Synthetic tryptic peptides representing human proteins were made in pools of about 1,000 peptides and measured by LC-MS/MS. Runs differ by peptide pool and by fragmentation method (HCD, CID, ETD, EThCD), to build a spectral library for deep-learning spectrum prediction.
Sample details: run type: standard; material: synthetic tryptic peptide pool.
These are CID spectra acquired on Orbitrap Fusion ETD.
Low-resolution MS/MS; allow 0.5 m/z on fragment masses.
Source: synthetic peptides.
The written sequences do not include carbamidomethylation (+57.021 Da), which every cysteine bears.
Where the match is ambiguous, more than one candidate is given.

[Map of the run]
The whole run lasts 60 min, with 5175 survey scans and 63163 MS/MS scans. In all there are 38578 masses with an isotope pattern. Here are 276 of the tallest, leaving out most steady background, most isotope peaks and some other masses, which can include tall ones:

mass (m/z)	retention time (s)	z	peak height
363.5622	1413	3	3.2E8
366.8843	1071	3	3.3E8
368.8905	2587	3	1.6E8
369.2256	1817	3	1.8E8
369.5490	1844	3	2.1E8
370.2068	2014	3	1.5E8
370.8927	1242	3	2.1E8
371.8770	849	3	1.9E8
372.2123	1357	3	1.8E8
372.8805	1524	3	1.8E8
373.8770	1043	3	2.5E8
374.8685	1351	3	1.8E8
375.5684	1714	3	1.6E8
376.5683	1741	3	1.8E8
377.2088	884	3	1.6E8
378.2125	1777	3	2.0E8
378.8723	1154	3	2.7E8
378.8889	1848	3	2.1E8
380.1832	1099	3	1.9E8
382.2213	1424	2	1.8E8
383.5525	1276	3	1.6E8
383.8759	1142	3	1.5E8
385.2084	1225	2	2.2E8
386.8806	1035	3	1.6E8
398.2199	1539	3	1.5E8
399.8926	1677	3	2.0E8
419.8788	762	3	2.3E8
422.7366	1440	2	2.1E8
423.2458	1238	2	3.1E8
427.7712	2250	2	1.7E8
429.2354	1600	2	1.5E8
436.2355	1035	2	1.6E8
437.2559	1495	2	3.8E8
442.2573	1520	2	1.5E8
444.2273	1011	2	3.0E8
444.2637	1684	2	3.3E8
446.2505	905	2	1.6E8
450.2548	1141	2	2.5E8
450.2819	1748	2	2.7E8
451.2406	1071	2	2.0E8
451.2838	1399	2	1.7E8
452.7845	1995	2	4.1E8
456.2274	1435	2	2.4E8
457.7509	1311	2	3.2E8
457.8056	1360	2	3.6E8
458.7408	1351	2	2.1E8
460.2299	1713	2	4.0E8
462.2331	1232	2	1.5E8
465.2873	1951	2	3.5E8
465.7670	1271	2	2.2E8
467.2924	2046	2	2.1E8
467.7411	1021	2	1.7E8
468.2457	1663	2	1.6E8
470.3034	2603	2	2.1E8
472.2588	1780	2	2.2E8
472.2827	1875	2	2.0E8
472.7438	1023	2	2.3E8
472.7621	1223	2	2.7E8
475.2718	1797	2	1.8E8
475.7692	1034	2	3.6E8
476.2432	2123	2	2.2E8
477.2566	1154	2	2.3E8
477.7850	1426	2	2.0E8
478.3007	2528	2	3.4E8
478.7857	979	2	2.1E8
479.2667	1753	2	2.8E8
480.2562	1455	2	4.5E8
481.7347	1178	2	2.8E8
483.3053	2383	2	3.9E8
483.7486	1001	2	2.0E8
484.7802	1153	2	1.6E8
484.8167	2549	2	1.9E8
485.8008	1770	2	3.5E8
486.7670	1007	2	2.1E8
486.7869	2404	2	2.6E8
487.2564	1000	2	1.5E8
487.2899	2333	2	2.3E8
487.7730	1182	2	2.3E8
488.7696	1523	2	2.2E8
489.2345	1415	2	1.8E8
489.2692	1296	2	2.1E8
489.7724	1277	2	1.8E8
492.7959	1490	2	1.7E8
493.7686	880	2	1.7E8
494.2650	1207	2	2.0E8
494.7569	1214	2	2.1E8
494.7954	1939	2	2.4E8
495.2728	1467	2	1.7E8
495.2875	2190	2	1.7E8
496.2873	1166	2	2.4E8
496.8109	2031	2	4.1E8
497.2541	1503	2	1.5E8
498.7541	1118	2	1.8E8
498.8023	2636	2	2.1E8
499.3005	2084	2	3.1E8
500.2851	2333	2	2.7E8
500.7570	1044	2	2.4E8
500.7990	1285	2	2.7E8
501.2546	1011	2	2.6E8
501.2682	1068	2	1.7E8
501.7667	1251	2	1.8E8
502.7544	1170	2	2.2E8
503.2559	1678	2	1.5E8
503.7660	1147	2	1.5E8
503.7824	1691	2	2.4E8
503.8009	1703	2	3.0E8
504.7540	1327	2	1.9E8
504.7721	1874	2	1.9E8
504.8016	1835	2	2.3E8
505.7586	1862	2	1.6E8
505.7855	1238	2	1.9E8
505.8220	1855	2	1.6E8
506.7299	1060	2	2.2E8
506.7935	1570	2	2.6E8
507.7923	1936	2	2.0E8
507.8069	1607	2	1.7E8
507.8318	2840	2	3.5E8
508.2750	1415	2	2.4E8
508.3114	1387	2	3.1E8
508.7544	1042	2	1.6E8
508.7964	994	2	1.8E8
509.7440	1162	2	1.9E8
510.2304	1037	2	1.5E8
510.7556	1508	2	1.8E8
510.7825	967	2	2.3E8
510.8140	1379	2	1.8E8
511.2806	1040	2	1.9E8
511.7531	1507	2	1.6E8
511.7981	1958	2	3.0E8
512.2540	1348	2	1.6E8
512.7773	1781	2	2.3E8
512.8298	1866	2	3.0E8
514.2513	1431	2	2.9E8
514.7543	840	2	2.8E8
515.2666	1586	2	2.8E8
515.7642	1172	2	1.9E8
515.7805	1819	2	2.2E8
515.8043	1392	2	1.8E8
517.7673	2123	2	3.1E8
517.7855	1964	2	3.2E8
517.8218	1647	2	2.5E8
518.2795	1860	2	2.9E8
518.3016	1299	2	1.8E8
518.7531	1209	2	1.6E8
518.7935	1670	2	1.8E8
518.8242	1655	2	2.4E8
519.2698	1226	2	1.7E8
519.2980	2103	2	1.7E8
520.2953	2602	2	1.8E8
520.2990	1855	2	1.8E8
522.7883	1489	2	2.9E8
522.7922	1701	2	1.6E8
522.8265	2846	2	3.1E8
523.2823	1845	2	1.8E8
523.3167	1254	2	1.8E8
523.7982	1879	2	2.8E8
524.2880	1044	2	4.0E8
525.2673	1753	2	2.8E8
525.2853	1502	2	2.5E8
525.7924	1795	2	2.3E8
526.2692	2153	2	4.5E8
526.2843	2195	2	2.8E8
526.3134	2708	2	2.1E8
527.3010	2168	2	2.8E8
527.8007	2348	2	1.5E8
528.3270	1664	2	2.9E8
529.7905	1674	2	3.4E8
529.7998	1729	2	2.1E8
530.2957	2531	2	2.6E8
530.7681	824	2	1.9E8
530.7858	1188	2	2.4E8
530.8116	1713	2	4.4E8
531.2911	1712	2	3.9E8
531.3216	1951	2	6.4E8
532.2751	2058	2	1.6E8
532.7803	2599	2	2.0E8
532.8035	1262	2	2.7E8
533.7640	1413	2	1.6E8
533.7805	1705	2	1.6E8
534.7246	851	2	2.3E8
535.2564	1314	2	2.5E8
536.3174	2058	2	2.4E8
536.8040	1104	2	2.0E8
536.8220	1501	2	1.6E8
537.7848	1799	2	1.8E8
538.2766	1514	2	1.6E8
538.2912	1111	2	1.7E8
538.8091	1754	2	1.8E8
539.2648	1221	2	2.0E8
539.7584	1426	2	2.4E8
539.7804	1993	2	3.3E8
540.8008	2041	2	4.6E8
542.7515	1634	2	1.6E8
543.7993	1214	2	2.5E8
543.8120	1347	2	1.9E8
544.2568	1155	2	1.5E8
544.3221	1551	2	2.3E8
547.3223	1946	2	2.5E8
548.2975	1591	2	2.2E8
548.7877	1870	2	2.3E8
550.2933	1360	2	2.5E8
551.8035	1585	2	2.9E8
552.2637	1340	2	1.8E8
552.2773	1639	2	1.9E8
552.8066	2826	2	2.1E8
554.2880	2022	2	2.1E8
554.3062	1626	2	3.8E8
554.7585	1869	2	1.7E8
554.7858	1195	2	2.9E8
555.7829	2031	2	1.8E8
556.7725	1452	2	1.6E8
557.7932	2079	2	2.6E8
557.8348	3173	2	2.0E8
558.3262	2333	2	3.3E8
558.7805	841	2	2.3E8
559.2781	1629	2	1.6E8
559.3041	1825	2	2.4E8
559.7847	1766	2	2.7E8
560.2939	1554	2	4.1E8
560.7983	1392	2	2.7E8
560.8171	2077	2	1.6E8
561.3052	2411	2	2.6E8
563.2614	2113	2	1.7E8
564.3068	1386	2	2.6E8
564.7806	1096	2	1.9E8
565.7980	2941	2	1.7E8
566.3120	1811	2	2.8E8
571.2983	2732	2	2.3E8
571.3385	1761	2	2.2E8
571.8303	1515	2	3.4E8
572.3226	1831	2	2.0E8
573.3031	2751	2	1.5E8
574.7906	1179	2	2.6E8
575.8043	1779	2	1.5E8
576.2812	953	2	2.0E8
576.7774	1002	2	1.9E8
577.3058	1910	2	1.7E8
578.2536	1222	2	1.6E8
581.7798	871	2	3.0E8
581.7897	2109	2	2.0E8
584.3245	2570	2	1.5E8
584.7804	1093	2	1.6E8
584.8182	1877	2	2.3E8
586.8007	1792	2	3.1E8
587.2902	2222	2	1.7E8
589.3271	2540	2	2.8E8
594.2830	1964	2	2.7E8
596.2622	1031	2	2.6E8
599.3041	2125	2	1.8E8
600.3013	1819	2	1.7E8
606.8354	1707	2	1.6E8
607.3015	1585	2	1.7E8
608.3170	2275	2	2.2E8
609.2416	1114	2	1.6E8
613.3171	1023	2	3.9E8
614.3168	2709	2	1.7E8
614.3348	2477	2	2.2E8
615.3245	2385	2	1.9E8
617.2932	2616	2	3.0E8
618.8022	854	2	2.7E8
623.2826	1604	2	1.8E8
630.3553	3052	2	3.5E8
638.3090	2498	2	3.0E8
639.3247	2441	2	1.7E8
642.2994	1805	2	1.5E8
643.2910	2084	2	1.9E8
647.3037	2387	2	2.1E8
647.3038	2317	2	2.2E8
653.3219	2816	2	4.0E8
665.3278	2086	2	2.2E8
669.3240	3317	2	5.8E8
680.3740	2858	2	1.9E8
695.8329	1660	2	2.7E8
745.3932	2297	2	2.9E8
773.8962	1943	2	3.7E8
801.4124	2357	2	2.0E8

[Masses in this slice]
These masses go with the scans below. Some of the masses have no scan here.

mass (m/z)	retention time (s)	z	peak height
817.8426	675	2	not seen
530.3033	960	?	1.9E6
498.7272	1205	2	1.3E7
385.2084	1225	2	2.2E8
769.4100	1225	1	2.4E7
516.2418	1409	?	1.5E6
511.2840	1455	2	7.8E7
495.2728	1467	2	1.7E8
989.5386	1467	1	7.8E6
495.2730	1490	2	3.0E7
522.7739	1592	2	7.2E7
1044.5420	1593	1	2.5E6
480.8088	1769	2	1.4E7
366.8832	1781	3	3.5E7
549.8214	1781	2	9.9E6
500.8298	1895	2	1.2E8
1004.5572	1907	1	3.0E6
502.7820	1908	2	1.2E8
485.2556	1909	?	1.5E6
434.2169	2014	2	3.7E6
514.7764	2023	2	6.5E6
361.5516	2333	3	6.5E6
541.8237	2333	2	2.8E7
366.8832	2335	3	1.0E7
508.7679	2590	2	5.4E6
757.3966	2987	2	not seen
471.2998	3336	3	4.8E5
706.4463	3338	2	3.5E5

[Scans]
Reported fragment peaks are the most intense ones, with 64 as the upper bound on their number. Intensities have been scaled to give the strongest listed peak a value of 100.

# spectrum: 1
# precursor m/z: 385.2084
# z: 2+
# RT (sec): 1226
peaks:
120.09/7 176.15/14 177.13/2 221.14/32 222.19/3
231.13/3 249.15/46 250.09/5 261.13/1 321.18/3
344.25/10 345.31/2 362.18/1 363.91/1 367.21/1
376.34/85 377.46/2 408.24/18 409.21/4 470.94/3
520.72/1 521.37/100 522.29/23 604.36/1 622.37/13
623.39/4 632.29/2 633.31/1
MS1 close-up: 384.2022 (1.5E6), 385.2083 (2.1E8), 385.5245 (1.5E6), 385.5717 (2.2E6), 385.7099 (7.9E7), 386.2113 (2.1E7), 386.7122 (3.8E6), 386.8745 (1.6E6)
First choice: FTISSSK (0.99)
Peak identities: 521.37 (y5) | 376.34 (precursor-H2O^2) | 249.15 (b2) | 221.14 (a2) | 522.29 (y5+i) | 408.24 (y4) | 622.37 (y6) | 344.25 (b3-H2O) | 409.21 (y4+i) | 321.18 (y3) | 231.13 (b2-H2O) | 604.36 (y6-H2O)

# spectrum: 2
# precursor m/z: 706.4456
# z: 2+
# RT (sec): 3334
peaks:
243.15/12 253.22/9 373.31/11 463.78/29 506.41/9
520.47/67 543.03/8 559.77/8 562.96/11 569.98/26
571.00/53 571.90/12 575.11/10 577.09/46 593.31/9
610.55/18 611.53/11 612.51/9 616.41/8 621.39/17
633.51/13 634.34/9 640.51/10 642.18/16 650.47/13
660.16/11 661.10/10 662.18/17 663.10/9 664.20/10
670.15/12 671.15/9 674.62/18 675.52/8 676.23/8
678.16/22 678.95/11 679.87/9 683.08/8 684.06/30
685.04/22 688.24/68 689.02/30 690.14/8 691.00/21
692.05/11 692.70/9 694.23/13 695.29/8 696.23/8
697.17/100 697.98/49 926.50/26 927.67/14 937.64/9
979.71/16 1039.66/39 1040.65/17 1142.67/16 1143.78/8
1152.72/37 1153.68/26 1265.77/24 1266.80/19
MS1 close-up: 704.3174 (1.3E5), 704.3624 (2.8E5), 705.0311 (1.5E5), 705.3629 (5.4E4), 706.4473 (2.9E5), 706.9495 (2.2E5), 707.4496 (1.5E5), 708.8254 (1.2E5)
First choice: LRYPPWLLLLK (0.98)
Peak identities: 697.17 (precursor-H2O^2) | 520.47 (b8^2) | 577.09 (b9^2) | 1039.66 (b8) | 1152.72 (b9) | 926.50 (b7) | 1153.68 (b9+i) | 1265.77 (b10) | 1266.80 (b10+i) | 1040.65 (b8+i) | 979.71 (y8) | 1142.67 (y9) | 927.67 (b7+i) | 243.15 (y2-NH3) | 373.31 (y3) | 253.22 (b2-NH3) | 1143.78 (y9+i)

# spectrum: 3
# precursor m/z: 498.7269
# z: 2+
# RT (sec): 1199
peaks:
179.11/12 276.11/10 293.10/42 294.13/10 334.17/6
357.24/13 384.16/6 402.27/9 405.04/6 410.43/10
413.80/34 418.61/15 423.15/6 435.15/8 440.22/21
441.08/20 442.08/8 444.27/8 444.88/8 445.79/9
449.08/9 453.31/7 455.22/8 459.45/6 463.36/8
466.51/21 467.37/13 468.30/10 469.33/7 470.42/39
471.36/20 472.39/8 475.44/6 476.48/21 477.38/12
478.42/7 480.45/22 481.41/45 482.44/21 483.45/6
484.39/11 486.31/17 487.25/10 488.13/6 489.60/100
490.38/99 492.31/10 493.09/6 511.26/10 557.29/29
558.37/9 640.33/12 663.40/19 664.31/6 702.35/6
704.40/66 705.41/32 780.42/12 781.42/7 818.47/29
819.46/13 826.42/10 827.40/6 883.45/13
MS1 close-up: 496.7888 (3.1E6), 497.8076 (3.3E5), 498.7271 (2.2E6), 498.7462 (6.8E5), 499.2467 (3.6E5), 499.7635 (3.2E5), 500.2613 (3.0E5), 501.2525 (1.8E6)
First choice: KVEEAFNC (0.99)
Peak identities: 489.60 (precursor-H2O^2) | 704.40 (b6) | 293.10 (y2) | 705.41 (b6+i) | 557.29 (b5) | 818.47 (b7) | 440.22 (y3) | 486.31 (b4) | 819.46 (b7+i) | 357.24 (b3) | 179.11 (y1) | 640.33 (y5) | 511.26 (y4) | 276.11 (y2-NH3) | 558.37 (b5+i) | 423.15 (y3-NH3)

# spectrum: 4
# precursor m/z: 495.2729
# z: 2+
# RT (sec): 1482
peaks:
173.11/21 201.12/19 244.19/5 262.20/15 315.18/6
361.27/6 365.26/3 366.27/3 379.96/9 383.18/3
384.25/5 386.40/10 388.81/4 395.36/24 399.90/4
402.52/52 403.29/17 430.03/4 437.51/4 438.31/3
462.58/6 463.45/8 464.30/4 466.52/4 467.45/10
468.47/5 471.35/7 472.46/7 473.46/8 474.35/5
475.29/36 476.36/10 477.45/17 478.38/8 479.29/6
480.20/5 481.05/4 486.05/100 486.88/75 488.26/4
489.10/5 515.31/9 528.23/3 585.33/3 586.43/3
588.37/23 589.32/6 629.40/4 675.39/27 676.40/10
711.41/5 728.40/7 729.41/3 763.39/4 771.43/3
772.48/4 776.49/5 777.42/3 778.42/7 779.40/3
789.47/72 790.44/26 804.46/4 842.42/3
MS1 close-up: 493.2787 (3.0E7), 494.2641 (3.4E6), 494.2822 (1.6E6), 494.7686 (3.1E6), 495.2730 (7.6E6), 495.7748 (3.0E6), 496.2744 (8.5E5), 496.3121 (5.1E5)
First choice: SLNSLNVSR (0.99)
Peak identities: 486.05 (precursor-H2O^2) | 789.47 (y7) | 475.29 (y4) | 675.39 (y6) | 790.44 (y7+i) | 395.36 (y7^2) | 588.37 (y5) | 173.11 (a2) | 201.12 (b2) | 262.20 (y2) | 386.40 (y7-H2O^2) | 476.36 (y4+i) | 676.40 (y6+i) | 515.31 (b5) | 728.40 (b7) | 361.27 (y3) | 589.32 (y5+i) | 315.18 (b3) | 384.25 (b4-H2O) | 711.41 (b7-NH3) | 244.19 (y2-H2O) | 772.48 (y7-NH3) | 629.40 (b6) | 771.43 (y7-H2O) | 729.41 (b7+i)

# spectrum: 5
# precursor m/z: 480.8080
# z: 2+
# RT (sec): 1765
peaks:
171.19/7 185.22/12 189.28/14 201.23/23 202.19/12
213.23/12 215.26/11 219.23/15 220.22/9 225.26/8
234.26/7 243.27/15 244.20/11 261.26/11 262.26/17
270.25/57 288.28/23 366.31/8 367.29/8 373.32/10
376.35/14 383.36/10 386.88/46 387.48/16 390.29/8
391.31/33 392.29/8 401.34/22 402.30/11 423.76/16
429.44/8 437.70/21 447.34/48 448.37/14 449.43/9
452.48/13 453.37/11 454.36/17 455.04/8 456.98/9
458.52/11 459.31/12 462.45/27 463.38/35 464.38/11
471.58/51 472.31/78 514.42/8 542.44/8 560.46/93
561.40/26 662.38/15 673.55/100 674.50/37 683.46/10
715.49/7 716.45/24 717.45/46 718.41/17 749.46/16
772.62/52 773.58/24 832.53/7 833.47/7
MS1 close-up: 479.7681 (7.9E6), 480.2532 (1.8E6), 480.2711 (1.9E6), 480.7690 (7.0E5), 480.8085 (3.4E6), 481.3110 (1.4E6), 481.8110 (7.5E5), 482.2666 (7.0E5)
First choice: STVIIATKK (0.99)
Peak identities: 673.55 (y6) | 560.46 (y5) | 270.25 (b3-H2O) | 772.62 (y7) | 471.58 (precursor-H2O^2) | 447.34 (y4) | 386.88 (y7^2) | 674.50 (y6+i) | 561.40 (y5+i) | 773.58 (y7+i) | 288.28 (b3) | 401.34 (b4) | 376.35 (y3) | 189.28 (b2) | 448.37 (y4+i) | 383.36 (b4-H2O) | 514.42 (b5) | 542.44 (y5-H2O) | 171.19 (b2-H2O)

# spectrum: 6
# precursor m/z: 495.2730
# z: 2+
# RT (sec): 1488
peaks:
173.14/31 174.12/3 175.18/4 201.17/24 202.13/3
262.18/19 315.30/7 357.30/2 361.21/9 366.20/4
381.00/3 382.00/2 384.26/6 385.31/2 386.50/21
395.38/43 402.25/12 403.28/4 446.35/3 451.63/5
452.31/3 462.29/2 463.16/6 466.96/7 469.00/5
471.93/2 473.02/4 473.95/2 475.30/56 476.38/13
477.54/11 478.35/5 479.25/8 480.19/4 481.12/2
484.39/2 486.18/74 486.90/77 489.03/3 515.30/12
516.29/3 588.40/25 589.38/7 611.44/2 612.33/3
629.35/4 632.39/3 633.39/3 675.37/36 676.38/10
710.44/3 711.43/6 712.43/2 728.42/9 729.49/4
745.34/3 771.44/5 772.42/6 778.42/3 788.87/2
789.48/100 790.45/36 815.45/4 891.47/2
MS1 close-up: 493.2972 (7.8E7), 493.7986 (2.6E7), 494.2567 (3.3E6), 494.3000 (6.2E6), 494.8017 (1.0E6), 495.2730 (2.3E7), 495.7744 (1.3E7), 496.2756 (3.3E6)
Same precursor as scan 4 and at about the same time. Shared peaks include scan 4's b7, y2, y3, y4, y5, y6, y7 and y7^2.
First choice: SLNSLNVSR (0.99)
Peak identities: 789.48 (y7) | 486.18 (precursor-H2O^2) | 475.30 (y4) | 395.38 (y7^2) | 790.45 (y7+i) | 675.37 (y6) | 173.14 (a2) | 588.40 (y5) | 201.17 (b2) | 386.50 (y7-H2O^2) | 262.18 (y2) | 476.38 (y4+i) | 402.25 (b4) | 515.30 (b5) | 676.38 (y6+i) | 728.42 (b7) | 361.21 (y3) | 315.30 (b3) | 589.38 (y5+i) | 711.43 (b7-NH3) | 384.26 (b4-H2O) | 772.42 (y7-NH3) | 771.44 (y7-H2O) | 815.45 (b8) | 729.49 (b7+i) | 175.18 (y1) | 629.35 (b6) | 403.28 (b4+i) | 516.29 (b5+i) | 612.33 (b6-NH3) | 710.44 (b7-H2O) | 712.43 (b7-NH3+i) | 611.44 (b6-H2O)

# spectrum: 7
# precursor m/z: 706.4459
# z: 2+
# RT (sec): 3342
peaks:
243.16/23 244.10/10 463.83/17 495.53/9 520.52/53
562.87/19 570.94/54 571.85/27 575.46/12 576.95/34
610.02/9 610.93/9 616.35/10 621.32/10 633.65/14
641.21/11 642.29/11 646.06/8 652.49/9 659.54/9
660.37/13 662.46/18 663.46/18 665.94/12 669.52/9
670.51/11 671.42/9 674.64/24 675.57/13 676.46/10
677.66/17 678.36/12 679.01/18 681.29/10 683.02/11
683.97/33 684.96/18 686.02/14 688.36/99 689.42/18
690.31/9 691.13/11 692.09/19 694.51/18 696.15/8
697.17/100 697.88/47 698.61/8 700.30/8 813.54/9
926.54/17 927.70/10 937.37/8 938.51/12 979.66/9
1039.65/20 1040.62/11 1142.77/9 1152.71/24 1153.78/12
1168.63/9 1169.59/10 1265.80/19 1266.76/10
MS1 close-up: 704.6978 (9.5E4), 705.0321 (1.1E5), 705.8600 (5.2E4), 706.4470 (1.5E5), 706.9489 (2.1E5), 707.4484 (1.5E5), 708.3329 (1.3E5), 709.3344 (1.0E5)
The same precursor as scan 2 and at about the same time. The peaks in common include that scan's b7, b8, b8^2, b9, b9^2, b10, y8 and y9.
First choice: LRYPPWLLLLK (0.99)
Peak identities: 697.17 (precursor-H2O^2) | 520.52 (b8^2) | 576.95 (b9^2) | 1152.71 (b9) | 243.16 (y2-NH3) | 1039.65 (b8) | 1265.80 (b10) | 926.54 (b7) | 1153.78 (b9+i) | 1040.62 (b8+i) | 927.70 (b7+i) | 1266.76 (b10+i) | 813.54 (b6) | 1142.77 (y9) | 979.66 (y8)

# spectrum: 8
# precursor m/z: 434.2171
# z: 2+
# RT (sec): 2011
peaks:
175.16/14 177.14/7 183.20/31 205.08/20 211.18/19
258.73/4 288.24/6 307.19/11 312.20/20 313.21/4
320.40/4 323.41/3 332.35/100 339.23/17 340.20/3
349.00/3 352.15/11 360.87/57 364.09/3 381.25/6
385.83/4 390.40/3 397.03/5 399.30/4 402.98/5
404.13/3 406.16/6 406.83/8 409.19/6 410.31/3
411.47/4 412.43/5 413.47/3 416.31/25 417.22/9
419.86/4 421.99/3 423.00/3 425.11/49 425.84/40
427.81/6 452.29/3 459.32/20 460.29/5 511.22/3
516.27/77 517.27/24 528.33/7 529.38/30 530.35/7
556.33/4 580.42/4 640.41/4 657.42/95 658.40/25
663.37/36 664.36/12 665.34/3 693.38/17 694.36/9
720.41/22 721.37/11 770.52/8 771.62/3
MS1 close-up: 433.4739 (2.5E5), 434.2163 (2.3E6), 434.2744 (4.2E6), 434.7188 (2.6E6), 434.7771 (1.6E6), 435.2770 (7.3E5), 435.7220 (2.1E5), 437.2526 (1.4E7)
First choice: FGFGFHR (0.99)
Peak identities: 332.35 (y5^2) | 516.27 (y4) | 360.87 (y6^2) | 425.11 (precursor-H2O^2) | 663.37 (y5) | 517.27 (y4+i) | 720.41 (y6) | 459.32 (y3) | 205.08 (b2) | 312.20 (y2) | 693.38 (b6) | 175.16 (y1) | 664.36 (y5+i) | 352.15 (b3) | 721.37 (y6+i) | 694.36 (b6+i) | 177.14 (a2) | 528.33 (a5) | 409.19 (b4) | 381.25 (a4) | 460.29 (y3+i) | 556.33 (b5)

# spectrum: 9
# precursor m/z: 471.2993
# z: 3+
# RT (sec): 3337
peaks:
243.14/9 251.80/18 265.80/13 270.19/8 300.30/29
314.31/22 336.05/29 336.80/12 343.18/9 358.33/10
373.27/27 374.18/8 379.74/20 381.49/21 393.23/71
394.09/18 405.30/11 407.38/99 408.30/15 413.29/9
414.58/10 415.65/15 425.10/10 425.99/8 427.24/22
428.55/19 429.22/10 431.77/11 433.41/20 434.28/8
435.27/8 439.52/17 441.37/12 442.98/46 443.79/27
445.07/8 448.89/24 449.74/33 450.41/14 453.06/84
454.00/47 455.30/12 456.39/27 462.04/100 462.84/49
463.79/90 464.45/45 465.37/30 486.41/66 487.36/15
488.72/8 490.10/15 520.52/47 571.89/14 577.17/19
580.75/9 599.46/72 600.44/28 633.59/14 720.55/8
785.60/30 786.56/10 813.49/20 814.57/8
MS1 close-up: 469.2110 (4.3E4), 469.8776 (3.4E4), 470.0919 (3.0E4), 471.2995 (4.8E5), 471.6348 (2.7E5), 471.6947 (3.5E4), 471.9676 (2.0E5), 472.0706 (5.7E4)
Same neutral mass as scan 2, in a different charge state and at about the same time. Shared peaks include that scan's b8^2, b9^2 and y3.
First choice: LRYPPWLLLLK (0.99)
Peak identities: 407.38 (b6^2) | 463.79 (b7^2) | 599.46 (y5) | 393.23 (y6^2) | 486.41 (y4) | 520.52 (b8^2) | 785.60 (y6) | 300.30 (y5^2) | 600.44 (y5+i) | 373.27 (y3) | 314.31 (b5^2) | 813.49 (b6) | 577.17 (b9^2) | 487.36 (y4+i) | 571.89 (y9^2) | 633.59 (b10^2) | 265.80 (b4^2) | 405.30 (a3) | 786.56 (y6+i) | 374.18 (y3+i) | 814.57 (b6+i) | 270.19 (b2)

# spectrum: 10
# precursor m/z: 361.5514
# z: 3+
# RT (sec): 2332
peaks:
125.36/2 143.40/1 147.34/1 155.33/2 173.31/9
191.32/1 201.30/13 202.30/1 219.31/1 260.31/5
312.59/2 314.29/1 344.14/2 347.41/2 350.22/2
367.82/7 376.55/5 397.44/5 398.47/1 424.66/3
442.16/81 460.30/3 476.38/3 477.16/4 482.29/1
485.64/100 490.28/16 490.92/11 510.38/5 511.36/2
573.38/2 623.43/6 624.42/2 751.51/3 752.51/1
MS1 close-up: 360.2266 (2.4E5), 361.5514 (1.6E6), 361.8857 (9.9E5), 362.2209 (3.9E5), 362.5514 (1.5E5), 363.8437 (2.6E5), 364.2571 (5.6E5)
First choice: LSMQILHLK (0.99)
Peak identities: 485.64 (y8^2) | 442.16 (y7^2) | 201.30 (b2) | 173.31 (a2) | 623.43 (y5) | 510.38 (y4) | 260.31 (y2) | 397.44 (y3) | 376.55 (y6^2) | 751.51 (y6) | 476.38 (y8-H2O^2) | 460.30 (b4) | 624.42 (y5+i) | 573.38 (b5) | 511.36 (y4+i) | 752.51 (y6+i) | 398.47 (y3+i)

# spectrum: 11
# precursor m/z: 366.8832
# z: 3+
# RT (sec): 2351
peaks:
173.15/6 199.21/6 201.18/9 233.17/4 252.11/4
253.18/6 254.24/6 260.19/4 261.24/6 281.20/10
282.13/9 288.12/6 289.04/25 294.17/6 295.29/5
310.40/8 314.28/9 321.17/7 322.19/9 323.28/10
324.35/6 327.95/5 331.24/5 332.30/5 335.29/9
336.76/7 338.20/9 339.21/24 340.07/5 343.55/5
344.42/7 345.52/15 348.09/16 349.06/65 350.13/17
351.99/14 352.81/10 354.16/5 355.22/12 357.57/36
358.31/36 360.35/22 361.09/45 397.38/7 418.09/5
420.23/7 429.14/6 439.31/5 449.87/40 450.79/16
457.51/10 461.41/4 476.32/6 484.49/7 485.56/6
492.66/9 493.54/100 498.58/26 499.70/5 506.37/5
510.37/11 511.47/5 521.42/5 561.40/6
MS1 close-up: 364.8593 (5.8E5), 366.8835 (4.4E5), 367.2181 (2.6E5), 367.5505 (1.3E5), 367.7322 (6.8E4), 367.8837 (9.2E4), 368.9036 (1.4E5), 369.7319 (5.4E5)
Against scan 10, this peptide measures about 16.00 Da heavier. The peaks in common include scan 10's b2, y2, y3 and y4. Shifted by that mass, divided by the ion's charge: scan 10's b4 to 476.32, y7^2 to 449.87, y8^2 to 493.54.
First choice: LSM(ox)QILHLK (0.99)
Peak identities: 493.54 (y8^2) | 361.09 (precursor-H2O^3) | 449.87 (y7^2) | 348.09 (b3) | 351.99 (b6^2) | 510.37 (y4) | 201.18 (b2) | 397.38 (y3) | 476.32 (b4) | 511.47 (y4+i) | 260.19 (y2)

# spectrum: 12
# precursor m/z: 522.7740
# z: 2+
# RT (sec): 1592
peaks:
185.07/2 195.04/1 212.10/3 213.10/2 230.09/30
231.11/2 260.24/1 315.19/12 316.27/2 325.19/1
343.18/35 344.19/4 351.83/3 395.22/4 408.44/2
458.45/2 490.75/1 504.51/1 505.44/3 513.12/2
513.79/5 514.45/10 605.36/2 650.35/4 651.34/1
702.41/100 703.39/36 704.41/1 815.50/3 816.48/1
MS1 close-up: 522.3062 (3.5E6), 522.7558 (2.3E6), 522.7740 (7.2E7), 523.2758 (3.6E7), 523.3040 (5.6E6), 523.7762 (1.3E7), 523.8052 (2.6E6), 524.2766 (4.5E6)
First choice: DNIPPLTM(ox)K (0.99)
Peak identities: 702.41 (y6) | 703.39 (y6+i) | 343.18 (b3) | 230.09 (b2) | 315.19 (a3) | 513.79 (precursor-H2O^2) | 395.22 (y3) | 650.35 (b6) | 212.10 (b2-H2O) | 351.83 (y6^2) | 815.50 (y7) | 605.36 (y5) | 408.44 (y7^2) | 816.48 (y7+i) | 325.19 (b3-H2O) | 651.34 (b6+i)

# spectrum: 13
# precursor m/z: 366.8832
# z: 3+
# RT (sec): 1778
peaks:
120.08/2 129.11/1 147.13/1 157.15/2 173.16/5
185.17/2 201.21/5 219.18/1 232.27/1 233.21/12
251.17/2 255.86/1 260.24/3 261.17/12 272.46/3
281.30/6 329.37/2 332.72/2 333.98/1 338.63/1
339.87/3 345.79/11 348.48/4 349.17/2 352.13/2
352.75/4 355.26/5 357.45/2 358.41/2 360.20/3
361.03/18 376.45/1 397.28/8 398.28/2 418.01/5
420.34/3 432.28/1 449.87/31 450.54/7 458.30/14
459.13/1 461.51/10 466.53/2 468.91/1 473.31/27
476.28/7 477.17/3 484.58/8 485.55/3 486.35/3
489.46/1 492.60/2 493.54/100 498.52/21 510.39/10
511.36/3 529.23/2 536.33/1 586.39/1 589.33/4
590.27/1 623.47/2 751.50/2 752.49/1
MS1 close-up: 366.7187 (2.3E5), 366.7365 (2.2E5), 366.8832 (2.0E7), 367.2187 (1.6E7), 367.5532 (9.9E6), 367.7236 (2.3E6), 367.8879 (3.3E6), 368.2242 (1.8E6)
The same precursor as scan 11, but 10 min earlier. Recurring here: that scan's b2, b4, y2, y3, y4, y7^2 and y8^2.
First choice: LSM(ox)QILHLK (0.99)
Peak identities: 493.54 (y8^2) | 449.87 (y7^2) | 361.03 (precursor-H2O^3) | 458.30 (b4-H2O) | 510.39 (y4) | 397.28 (y3) | 476.28 (b4) | 201.21 (b2) | 173.16 (a2) | 589.33 (b5) | 260.24 (y2) | 511.36 (y4+i) | 420.34 (b7^2) | 398.28 (y3+i) | 459.13 (b4-H2O+i) | 590.27 (b5+i)

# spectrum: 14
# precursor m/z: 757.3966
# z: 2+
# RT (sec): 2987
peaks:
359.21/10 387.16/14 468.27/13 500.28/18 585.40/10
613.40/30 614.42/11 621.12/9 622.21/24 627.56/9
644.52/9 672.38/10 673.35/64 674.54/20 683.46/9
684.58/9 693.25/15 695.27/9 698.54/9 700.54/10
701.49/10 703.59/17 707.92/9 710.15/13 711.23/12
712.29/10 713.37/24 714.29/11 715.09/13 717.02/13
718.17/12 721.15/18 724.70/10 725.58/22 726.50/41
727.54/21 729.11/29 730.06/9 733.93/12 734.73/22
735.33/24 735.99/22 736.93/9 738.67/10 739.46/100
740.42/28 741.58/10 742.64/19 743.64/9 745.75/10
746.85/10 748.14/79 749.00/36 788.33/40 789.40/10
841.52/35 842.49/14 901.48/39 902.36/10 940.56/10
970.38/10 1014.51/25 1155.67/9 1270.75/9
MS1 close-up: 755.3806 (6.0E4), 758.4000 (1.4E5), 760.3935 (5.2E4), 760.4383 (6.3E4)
First choice: LCLLILDPGCPSR (0.99)
Peak identities: 748.14 (precursor-H2O^2) | 673.35 (y6) | 726.50 (b6) | 788.33 (y7) | 901.48 (y8) | 841.52 (b7) | 613.40 (b5) | 1014.51 (y9) | 727.54 (b6+i) | 674.54 (y6+i) | 500.28 (b4) | 387.16 (b3) | 842.49 (b7+i) | 614.42 (b5+i) | 902.36 (y8+i) | 789.40 (y7+i) | 359.21 (y3 or a3) | 585.40 (a5) | 1155.67 (b10)

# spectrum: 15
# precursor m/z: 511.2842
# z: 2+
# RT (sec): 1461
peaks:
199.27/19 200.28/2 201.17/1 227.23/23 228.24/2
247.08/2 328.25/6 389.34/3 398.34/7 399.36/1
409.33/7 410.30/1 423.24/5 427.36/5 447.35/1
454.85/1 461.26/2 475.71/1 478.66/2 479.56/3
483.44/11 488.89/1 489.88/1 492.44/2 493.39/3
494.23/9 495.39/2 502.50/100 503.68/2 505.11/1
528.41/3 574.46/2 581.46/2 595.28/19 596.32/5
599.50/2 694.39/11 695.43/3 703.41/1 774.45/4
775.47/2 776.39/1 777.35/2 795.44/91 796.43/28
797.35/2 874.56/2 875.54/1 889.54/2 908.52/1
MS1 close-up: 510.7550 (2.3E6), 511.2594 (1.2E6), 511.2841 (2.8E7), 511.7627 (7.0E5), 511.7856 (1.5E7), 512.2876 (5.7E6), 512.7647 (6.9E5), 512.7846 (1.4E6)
First choice: LITVTAM(ox)EK (0.99)
Peak identities: 502.50 (precursor-H2O^2) | 795.44 (y7) | 796.43 (y7+i) | 227.23 (b2) | 199.27 (a2) | 595.28 (y5) | 694.39 (y6) | 494.23 (y4) | 409.33 (b4-H2O) | 398.34 (y7^2) | 328.25 (b3) | 427.36 (b4) | 596.32 (y5+i) | 423.24 (y3) | 695.43 (y6+i) | 528.41 (b5) | 389.34 (y7-H2O^2) | 495.39 (y4+i) | 777.35 (y7-H2O) | 410.30 (b4-H2O+i)

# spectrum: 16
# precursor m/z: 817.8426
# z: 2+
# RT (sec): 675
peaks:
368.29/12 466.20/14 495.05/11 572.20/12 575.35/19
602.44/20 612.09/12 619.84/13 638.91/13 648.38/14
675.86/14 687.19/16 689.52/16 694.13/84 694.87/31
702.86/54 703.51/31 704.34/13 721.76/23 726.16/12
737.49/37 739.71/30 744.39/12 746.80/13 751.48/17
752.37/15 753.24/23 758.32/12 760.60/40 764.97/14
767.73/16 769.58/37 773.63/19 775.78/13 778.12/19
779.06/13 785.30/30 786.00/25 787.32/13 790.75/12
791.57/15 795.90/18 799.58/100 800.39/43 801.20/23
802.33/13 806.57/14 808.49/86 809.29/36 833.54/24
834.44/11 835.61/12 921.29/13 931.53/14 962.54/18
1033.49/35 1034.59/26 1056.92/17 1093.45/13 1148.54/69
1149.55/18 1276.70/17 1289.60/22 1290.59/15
First choice: DDQKDAEEEGGDQAK (0.99)
Peak identities: 1148.54 (y11) | 702.86 (y13^2) | 760.60 (y14^2) | 1033.49 (y10) | 785.30 (b7-NH3) | 1034.59 (y10+i) | 833.54 (y8) | 1289.60 (b12) | 602.44 (b5) | 575.35 (y6) | 962.54 (y9) | 1149.55 (y11+i) | 1276.70 (y12) | 1290.59 (b12+i) | 931.53 (b8) | 638.91 (y12^2) | 834.44 (y8+i)

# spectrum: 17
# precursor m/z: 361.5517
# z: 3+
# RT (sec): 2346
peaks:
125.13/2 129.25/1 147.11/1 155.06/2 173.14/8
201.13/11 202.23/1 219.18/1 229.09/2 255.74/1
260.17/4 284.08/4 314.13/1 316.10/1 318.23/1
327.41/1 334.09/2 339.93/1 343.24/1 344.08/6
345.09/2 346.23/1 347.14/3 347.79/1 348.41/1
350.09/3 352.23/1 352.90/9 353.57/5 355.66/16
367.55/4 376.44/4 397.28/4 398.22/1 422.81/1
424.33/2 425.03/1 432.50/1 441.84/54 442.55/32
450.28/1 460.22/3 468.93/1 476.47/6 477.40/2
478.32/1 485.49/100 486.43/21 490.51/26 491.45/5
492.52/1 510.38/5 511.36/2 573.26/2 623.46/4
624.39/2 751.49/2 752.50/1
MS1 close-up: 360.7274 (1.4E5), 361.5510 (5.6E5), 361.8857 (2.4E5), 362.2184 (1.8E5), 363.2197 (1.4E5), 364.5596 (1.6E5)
The same precursor as scan 10 and at about the same time. Shared peaks include that scan's y2, y3, y4, y5, y6, y6^2, y7^2 and y8^2.
First choice: LSMQILHLK (0.99)
Peak identities: 485.49 (y8^2) | 441.84 (y7^2) | 355.66 (precursor-H2O^3) | 201.13 (b2) | 173.14 (a2) | 476.47 (y8-H2O^2) | 510.38 (y4) | 623.46 (y5) | 376.44 (y6^2) | 260.17 (y2) | 397.28 (y3) | 460.22 (b4) | 624.39 (y5+i) | 751.49 (y6) | 511.36 (y4+i) | 752.50 (y6+i) | 398.22 (y3+i)

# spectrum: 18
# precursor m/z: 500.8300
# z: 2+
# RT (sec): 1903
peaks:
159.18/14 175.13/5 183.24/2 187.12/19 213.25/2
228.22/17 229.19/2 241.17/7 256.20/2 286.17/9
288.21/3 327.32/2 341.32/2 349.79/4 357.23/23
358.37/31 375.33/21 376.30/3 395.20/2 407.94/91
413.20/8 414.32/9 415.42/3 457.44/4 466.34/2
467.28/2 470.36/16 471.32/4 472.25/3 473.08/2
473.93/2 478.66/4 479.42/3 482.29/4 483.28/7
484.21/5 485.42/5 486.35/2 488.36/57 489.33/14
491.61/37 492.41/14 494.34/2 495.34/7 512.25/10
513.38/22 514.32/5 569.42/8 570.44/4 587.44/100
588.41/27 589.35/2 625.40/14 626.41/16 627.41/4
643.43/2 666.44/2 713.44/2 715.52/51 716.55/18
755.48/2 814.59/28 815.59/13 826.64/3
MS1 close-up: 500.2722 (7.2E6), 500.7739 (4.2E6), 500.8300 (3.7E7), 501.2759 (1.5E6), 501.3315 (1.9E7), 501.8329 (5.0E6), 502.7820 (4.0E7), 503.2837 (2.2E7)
First choice: SVVKVLSLR (0.99)
Peak identities: 587.44 (y5) | 407.94 (y7^2) | 488.36 (y4) | 715.52 (y6) | 491.61 (precursor-H2O^2) | 358.37 (y6^2) | 814.59 (y7) | 588.41 (y5+i) | 357.23 (y3-H2O or b7^2) | 513.38 (b5) | 375.33 (y3) | 187.12 (b2) | 716.55 (y6+i) | 470.36 (y4-H2O) | 626.41 (b6) | 159.18 (a2) | 489.33 (y4+i) | 815.59 (y7+i) | 414.32 (b4) | 286.17 (b3) | 569.42 (y5-H2O) | 495.34 (b5-H2O) | 514.32 (b5+i) | 175.13 (y1) | 627.41 (b6+i) | 457.44 (y8^2) | 288.21 (y2) | 415.42 (b4+i) | 376.30 (y3+i) | 826.64 (b8)

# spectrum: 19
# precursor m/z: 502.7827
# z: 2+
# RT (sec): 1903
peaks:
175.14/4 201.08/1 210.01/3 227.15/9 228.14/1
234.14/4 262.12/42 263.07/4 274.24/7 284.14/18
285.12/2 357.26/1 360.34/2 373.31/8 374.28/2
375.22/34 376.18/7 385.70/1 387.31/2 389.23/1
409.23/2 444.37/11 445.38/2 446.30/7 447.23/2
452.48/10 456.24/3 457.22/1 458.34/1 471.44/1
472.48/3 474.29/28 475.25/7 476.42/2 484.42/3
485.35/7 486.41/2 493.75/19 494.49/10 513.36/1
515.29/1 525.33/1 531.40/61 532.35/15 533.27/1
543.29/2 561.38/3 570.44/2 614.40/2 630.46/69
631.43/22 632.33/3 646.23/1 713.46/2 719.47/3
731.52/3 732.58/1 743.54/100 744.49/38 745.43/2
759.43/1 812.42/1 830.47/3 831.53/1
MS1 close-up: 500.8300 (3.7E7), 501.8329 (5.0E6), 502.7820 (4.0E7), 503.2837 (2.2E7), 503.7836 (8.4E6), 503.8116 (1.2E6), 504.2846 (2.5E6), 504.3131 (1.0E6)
First choice: TCLVSAVVR (0.99)
Peak identities: 743.54 (y7) | 630.46 (y6) | 531.40 (y5) | 262.12 (b2) | 744.49 (y7+i) | 375.22 (b3) | 474.29 (b4) | 631.43 (y6+i) | 493.75 (precursor-H2O^2) | 532.35 (y5+i) | 444.37 (y4) | 452.48 (y8^2) | 373.31 (y3) | 475.25 (b4+i) | 446.30 (a4) | 376.18 (b3+i) | 274.24 (y2) | 234.14 (a2) | 175.14 (y1) | 456.24 (b4-H2O) | 731.52 (b7) | 632.33 (b6) | 830.47 (b8) | 561.38 (b5) | 614.40 (b6-H2O) | 445.38 (y4+i) | 374.28 (y3+i) | 831.53 (b8+i) | 457.22 (b4-H2O+i) | 732.58 (b7+i)

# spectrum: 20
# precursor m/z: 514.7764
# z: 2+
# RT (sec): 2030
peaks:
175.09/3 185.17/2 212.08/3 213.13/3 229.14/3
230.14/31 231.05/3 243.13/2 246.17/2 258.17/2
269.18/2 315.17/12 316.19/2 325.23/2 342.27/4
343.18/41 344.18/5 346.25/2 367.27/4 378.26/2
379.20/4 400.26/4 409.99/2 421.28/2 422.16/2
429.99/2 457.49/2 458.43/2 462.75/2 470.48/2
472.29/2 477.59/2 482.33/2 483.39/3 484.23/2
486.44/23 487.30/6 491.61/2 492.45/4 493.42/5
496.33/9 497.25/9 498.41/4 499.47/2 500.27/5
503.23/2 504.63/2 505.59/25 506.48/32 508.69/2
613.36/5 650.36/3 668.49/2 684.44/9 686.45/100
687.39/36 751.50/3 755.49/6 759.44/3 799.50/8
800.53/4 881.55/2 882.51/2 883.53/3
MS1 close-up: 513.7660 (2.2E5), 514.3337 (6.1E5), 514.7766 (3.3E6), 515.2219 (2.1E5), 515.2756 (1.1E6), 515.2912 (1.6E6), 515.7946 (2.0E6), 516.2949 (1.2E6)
Against scan 12, the neutral mass is about 16.00 Da lighter. Shared peaks include scan 12's b2, b3 and b6. Shifted by that mass, divided by the ion's charge: scan 12's y3 to 379.20, y6 to 686.45, y7 to 799.50, y7^2 to 400.26.
First choice: DNIPPLTMK (0.99)
Peak identities: 686.45 (y6) | 343.18 (b3) | 687.39 (y6+i) | 230.14 (b2) | 505.59 (precursor-H2O^2) | 315.17 (a3) | 799.50 (y7) | 379.20 (y3) | 492.45 (y4) | 800.53 (y7+i) | 400.26 (y7^2) | 212.08 (b2-H2O) | 650.36 (b6) | 751.50 (b7) | 325.23 (b3-H2O) | 882.51 (b8)

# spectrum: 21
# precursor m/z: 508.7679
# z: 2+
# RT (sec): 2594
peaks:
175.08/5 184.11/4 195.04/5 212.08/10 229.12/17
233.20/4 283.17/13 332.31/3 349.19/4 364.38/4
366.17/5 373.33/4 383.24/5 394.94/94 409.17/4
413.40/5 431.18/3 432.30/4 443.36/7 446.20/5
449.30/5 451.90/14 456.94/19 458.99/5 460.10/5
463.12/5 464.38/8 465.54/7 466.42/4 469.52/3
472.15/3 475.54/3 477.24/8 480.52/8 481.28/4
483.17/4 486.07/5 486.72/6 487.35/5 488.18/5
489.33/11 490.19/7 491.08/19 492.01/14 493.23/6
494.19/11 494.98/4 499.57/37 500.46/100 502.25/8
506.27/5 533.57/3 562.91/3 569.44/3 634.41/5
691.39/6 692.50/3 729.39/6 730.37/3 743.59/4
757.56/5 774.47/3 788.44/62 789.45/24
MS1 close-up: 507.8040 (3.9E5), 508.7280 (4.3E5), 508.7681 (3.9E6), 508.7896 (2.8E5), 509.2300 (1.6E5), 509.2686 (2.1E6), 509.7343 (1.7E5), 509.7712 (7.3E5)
First choice: NNPGKPYAR (0.99)
Peak identities: 394.94 (y7^2) | 788.44 (y7) | 499.57 (precursor-H2O^2) | 789.45 (y7+i) | 229.12 (b2) | 451.90 (y8^2) | 489.33 (y4-NH3) | 494.19 (b5-NH3) | 212.08 (b2-NH3) | 691.39 (y6) | 383.24 (b4) | 366.17 (b4-NH3) | 506.27 (y4) | 175.08 (y1) | 634.41 (y5) | 409.17 (y3) | 692.50 (y6+i)

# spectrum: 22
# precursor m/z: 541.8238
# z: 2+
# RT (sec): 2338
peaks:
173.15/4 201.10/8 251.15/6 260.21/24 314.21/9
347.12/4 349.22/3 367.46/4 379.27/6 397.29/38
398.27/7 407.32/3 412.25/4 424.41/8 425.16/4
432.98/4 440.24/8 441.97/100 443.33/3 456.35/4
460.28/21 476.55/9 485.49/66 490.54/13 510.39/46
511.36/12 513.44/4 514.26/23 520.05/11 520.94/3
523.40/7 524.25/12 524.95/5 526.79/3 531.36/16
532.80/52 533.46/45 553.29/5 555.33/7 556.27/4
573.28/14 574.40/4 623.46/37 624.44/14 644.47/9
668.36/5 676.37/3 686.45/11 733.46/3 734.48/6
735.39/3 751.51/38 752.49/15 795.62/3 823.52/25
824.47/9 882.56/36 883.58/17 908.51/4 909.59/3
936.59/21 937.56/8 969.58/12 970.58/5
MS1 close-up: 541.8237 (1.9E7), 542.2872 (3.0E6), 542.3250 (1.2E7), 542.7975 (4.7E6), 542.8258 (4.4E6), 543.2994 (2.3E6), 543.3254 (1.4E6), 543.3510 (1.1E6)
The same neutral mass as scan 17, at another charge and at about the same time. Recurring here: that scan's b4, y2, y3, y4, y5, y6, y7^2 and y8^2.
First choice: LSMQILHLK (0.99)
Peak identities: 441.97 (y7^2) | 485.49 (y8^2) | 532.80 (precursor-H2O^2) | 510.39 (y4) | 751.51 (y6) | 397.29 (y3) | 623.46 (y5) | 882.56 (y7) | 823.52 (b7) | 260.21 (y2) | 460.28 (b4) | 936.59 (b8) | 883.58 (y7+i) | 752.49 (y6+i) | 624.44 (y5+i) | 573.28 (b5) | 969.58 (y8) | 511.36 (y4+i) | 686.45 (b6) | 824.47 (b7+i) | 476.55 (y8-H2O^2) | 314.21 (b3-H2O) | 201.10 (b2) | 937.56 (b8+i) | 398.27 (y3+i) | 555.33 (b5-H2O) | 379.27 (y3-H2O) | 734.48 (y6-NH3) | 668.36 (b6-H2O) | 970.58 (y8+i) | 574.40 (b5+i) | 173.15 (a2) | 443.33 (b4-NH3) | 733.46 (y6-H2O) | 735.39 (y6-NH3+i)

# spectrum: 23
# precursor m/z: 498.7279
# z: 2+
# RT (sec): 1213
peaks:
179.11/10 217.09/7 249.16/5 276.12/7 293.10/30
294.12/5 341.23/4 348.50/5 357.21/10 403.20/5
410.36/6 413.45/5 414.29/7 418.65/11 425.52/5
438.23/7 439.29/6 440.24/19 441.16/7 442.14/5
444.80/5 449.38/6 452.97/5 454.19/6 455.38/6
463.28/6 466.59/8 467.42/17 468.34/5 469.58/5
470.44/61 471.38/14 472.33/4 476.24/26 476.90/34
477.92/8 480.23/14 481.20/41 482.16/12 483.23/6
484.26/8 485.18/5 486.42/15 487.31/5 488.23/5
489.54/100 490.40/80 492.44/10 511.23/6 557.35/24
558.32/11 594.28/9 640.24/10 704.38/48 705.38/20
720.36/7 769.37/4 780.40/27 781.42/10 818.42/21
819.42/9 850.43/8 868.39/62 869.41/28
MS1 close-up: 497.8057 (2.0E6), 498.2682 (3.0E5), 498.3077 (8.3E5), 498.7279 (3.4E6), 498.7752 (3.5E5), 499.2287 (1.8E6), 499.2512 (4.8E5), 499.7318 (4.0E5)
The same precursor as scan 3 and at about the same time. The peaks in common include that scan's b5, b6, b7, y1, y2, y3, y4 and y5.
First choice: KVEEAFNC (0.99)
Peak identities: 489.54 (precursor-H2O^2) | 868.39 (y7) | 704.38 (b6) | 293.10 (y2) | 869.41 (y7+i) | 557.35 (b5) | 818.42 (b7) | 705.38 (b6+i) | 440.24 (y3) | 486.42 (b4) | 558.32 (b5+i) | 179.11 (y1) | 640.24 (y5) | 357.21 (b3) | 819.42 (b7+i) | 850.43 (y7-H2O) | 276.12 (y2-NH3) | 441.16 (y3+i) | 511.23 (y4) | 487.31 (b4+i) | 769.37 (y6)

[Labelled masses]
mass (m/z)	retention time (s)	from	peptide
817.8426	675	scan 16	DDQKDAEEEGGDQAK
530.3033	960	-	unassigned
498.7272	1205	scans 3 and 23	KVEEAFNC
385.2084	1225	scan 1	FTISSSK
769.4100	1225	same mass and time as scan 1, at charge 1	FTISSSK
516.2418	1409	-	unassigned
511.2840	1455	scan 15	LITVTAM(ox)EK
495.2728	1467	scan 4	SLNSLNVSR
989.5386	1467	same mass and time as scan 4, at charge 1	SLNSLNVSR
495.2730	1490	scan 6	SLNSLNVSR
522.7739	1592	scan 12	DNIPPLTM(ox)K
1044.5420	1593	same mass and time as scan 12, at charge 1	DNIPPLTM(ox)K
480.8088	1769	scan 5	STVIIATKK
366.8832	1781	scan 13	LSM(ox)QILHLK
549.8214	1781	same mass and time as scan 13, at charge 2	LSM(ox)QILHLK
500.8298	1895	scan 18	SVVKVLSLR
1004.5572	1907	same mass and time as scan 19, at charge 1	TCLVSAVVR
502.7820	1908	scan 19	TCLVSAVVR
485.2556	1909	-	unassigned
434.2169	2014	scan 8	FGFGFHR
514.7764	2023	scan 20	DNIPPLTMK
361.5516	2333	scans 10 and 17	LSMQILHLK
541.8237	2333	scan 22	LSMQILHLK
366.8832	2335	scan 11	LSM(ox)QILHLK
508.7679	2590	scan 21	NNPGKPYAR
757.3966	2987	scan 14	LCLLILDPGCPSR
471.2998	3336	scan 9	LRYPPWLLLLK
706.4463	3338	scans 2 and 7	LRYPPWLLLLK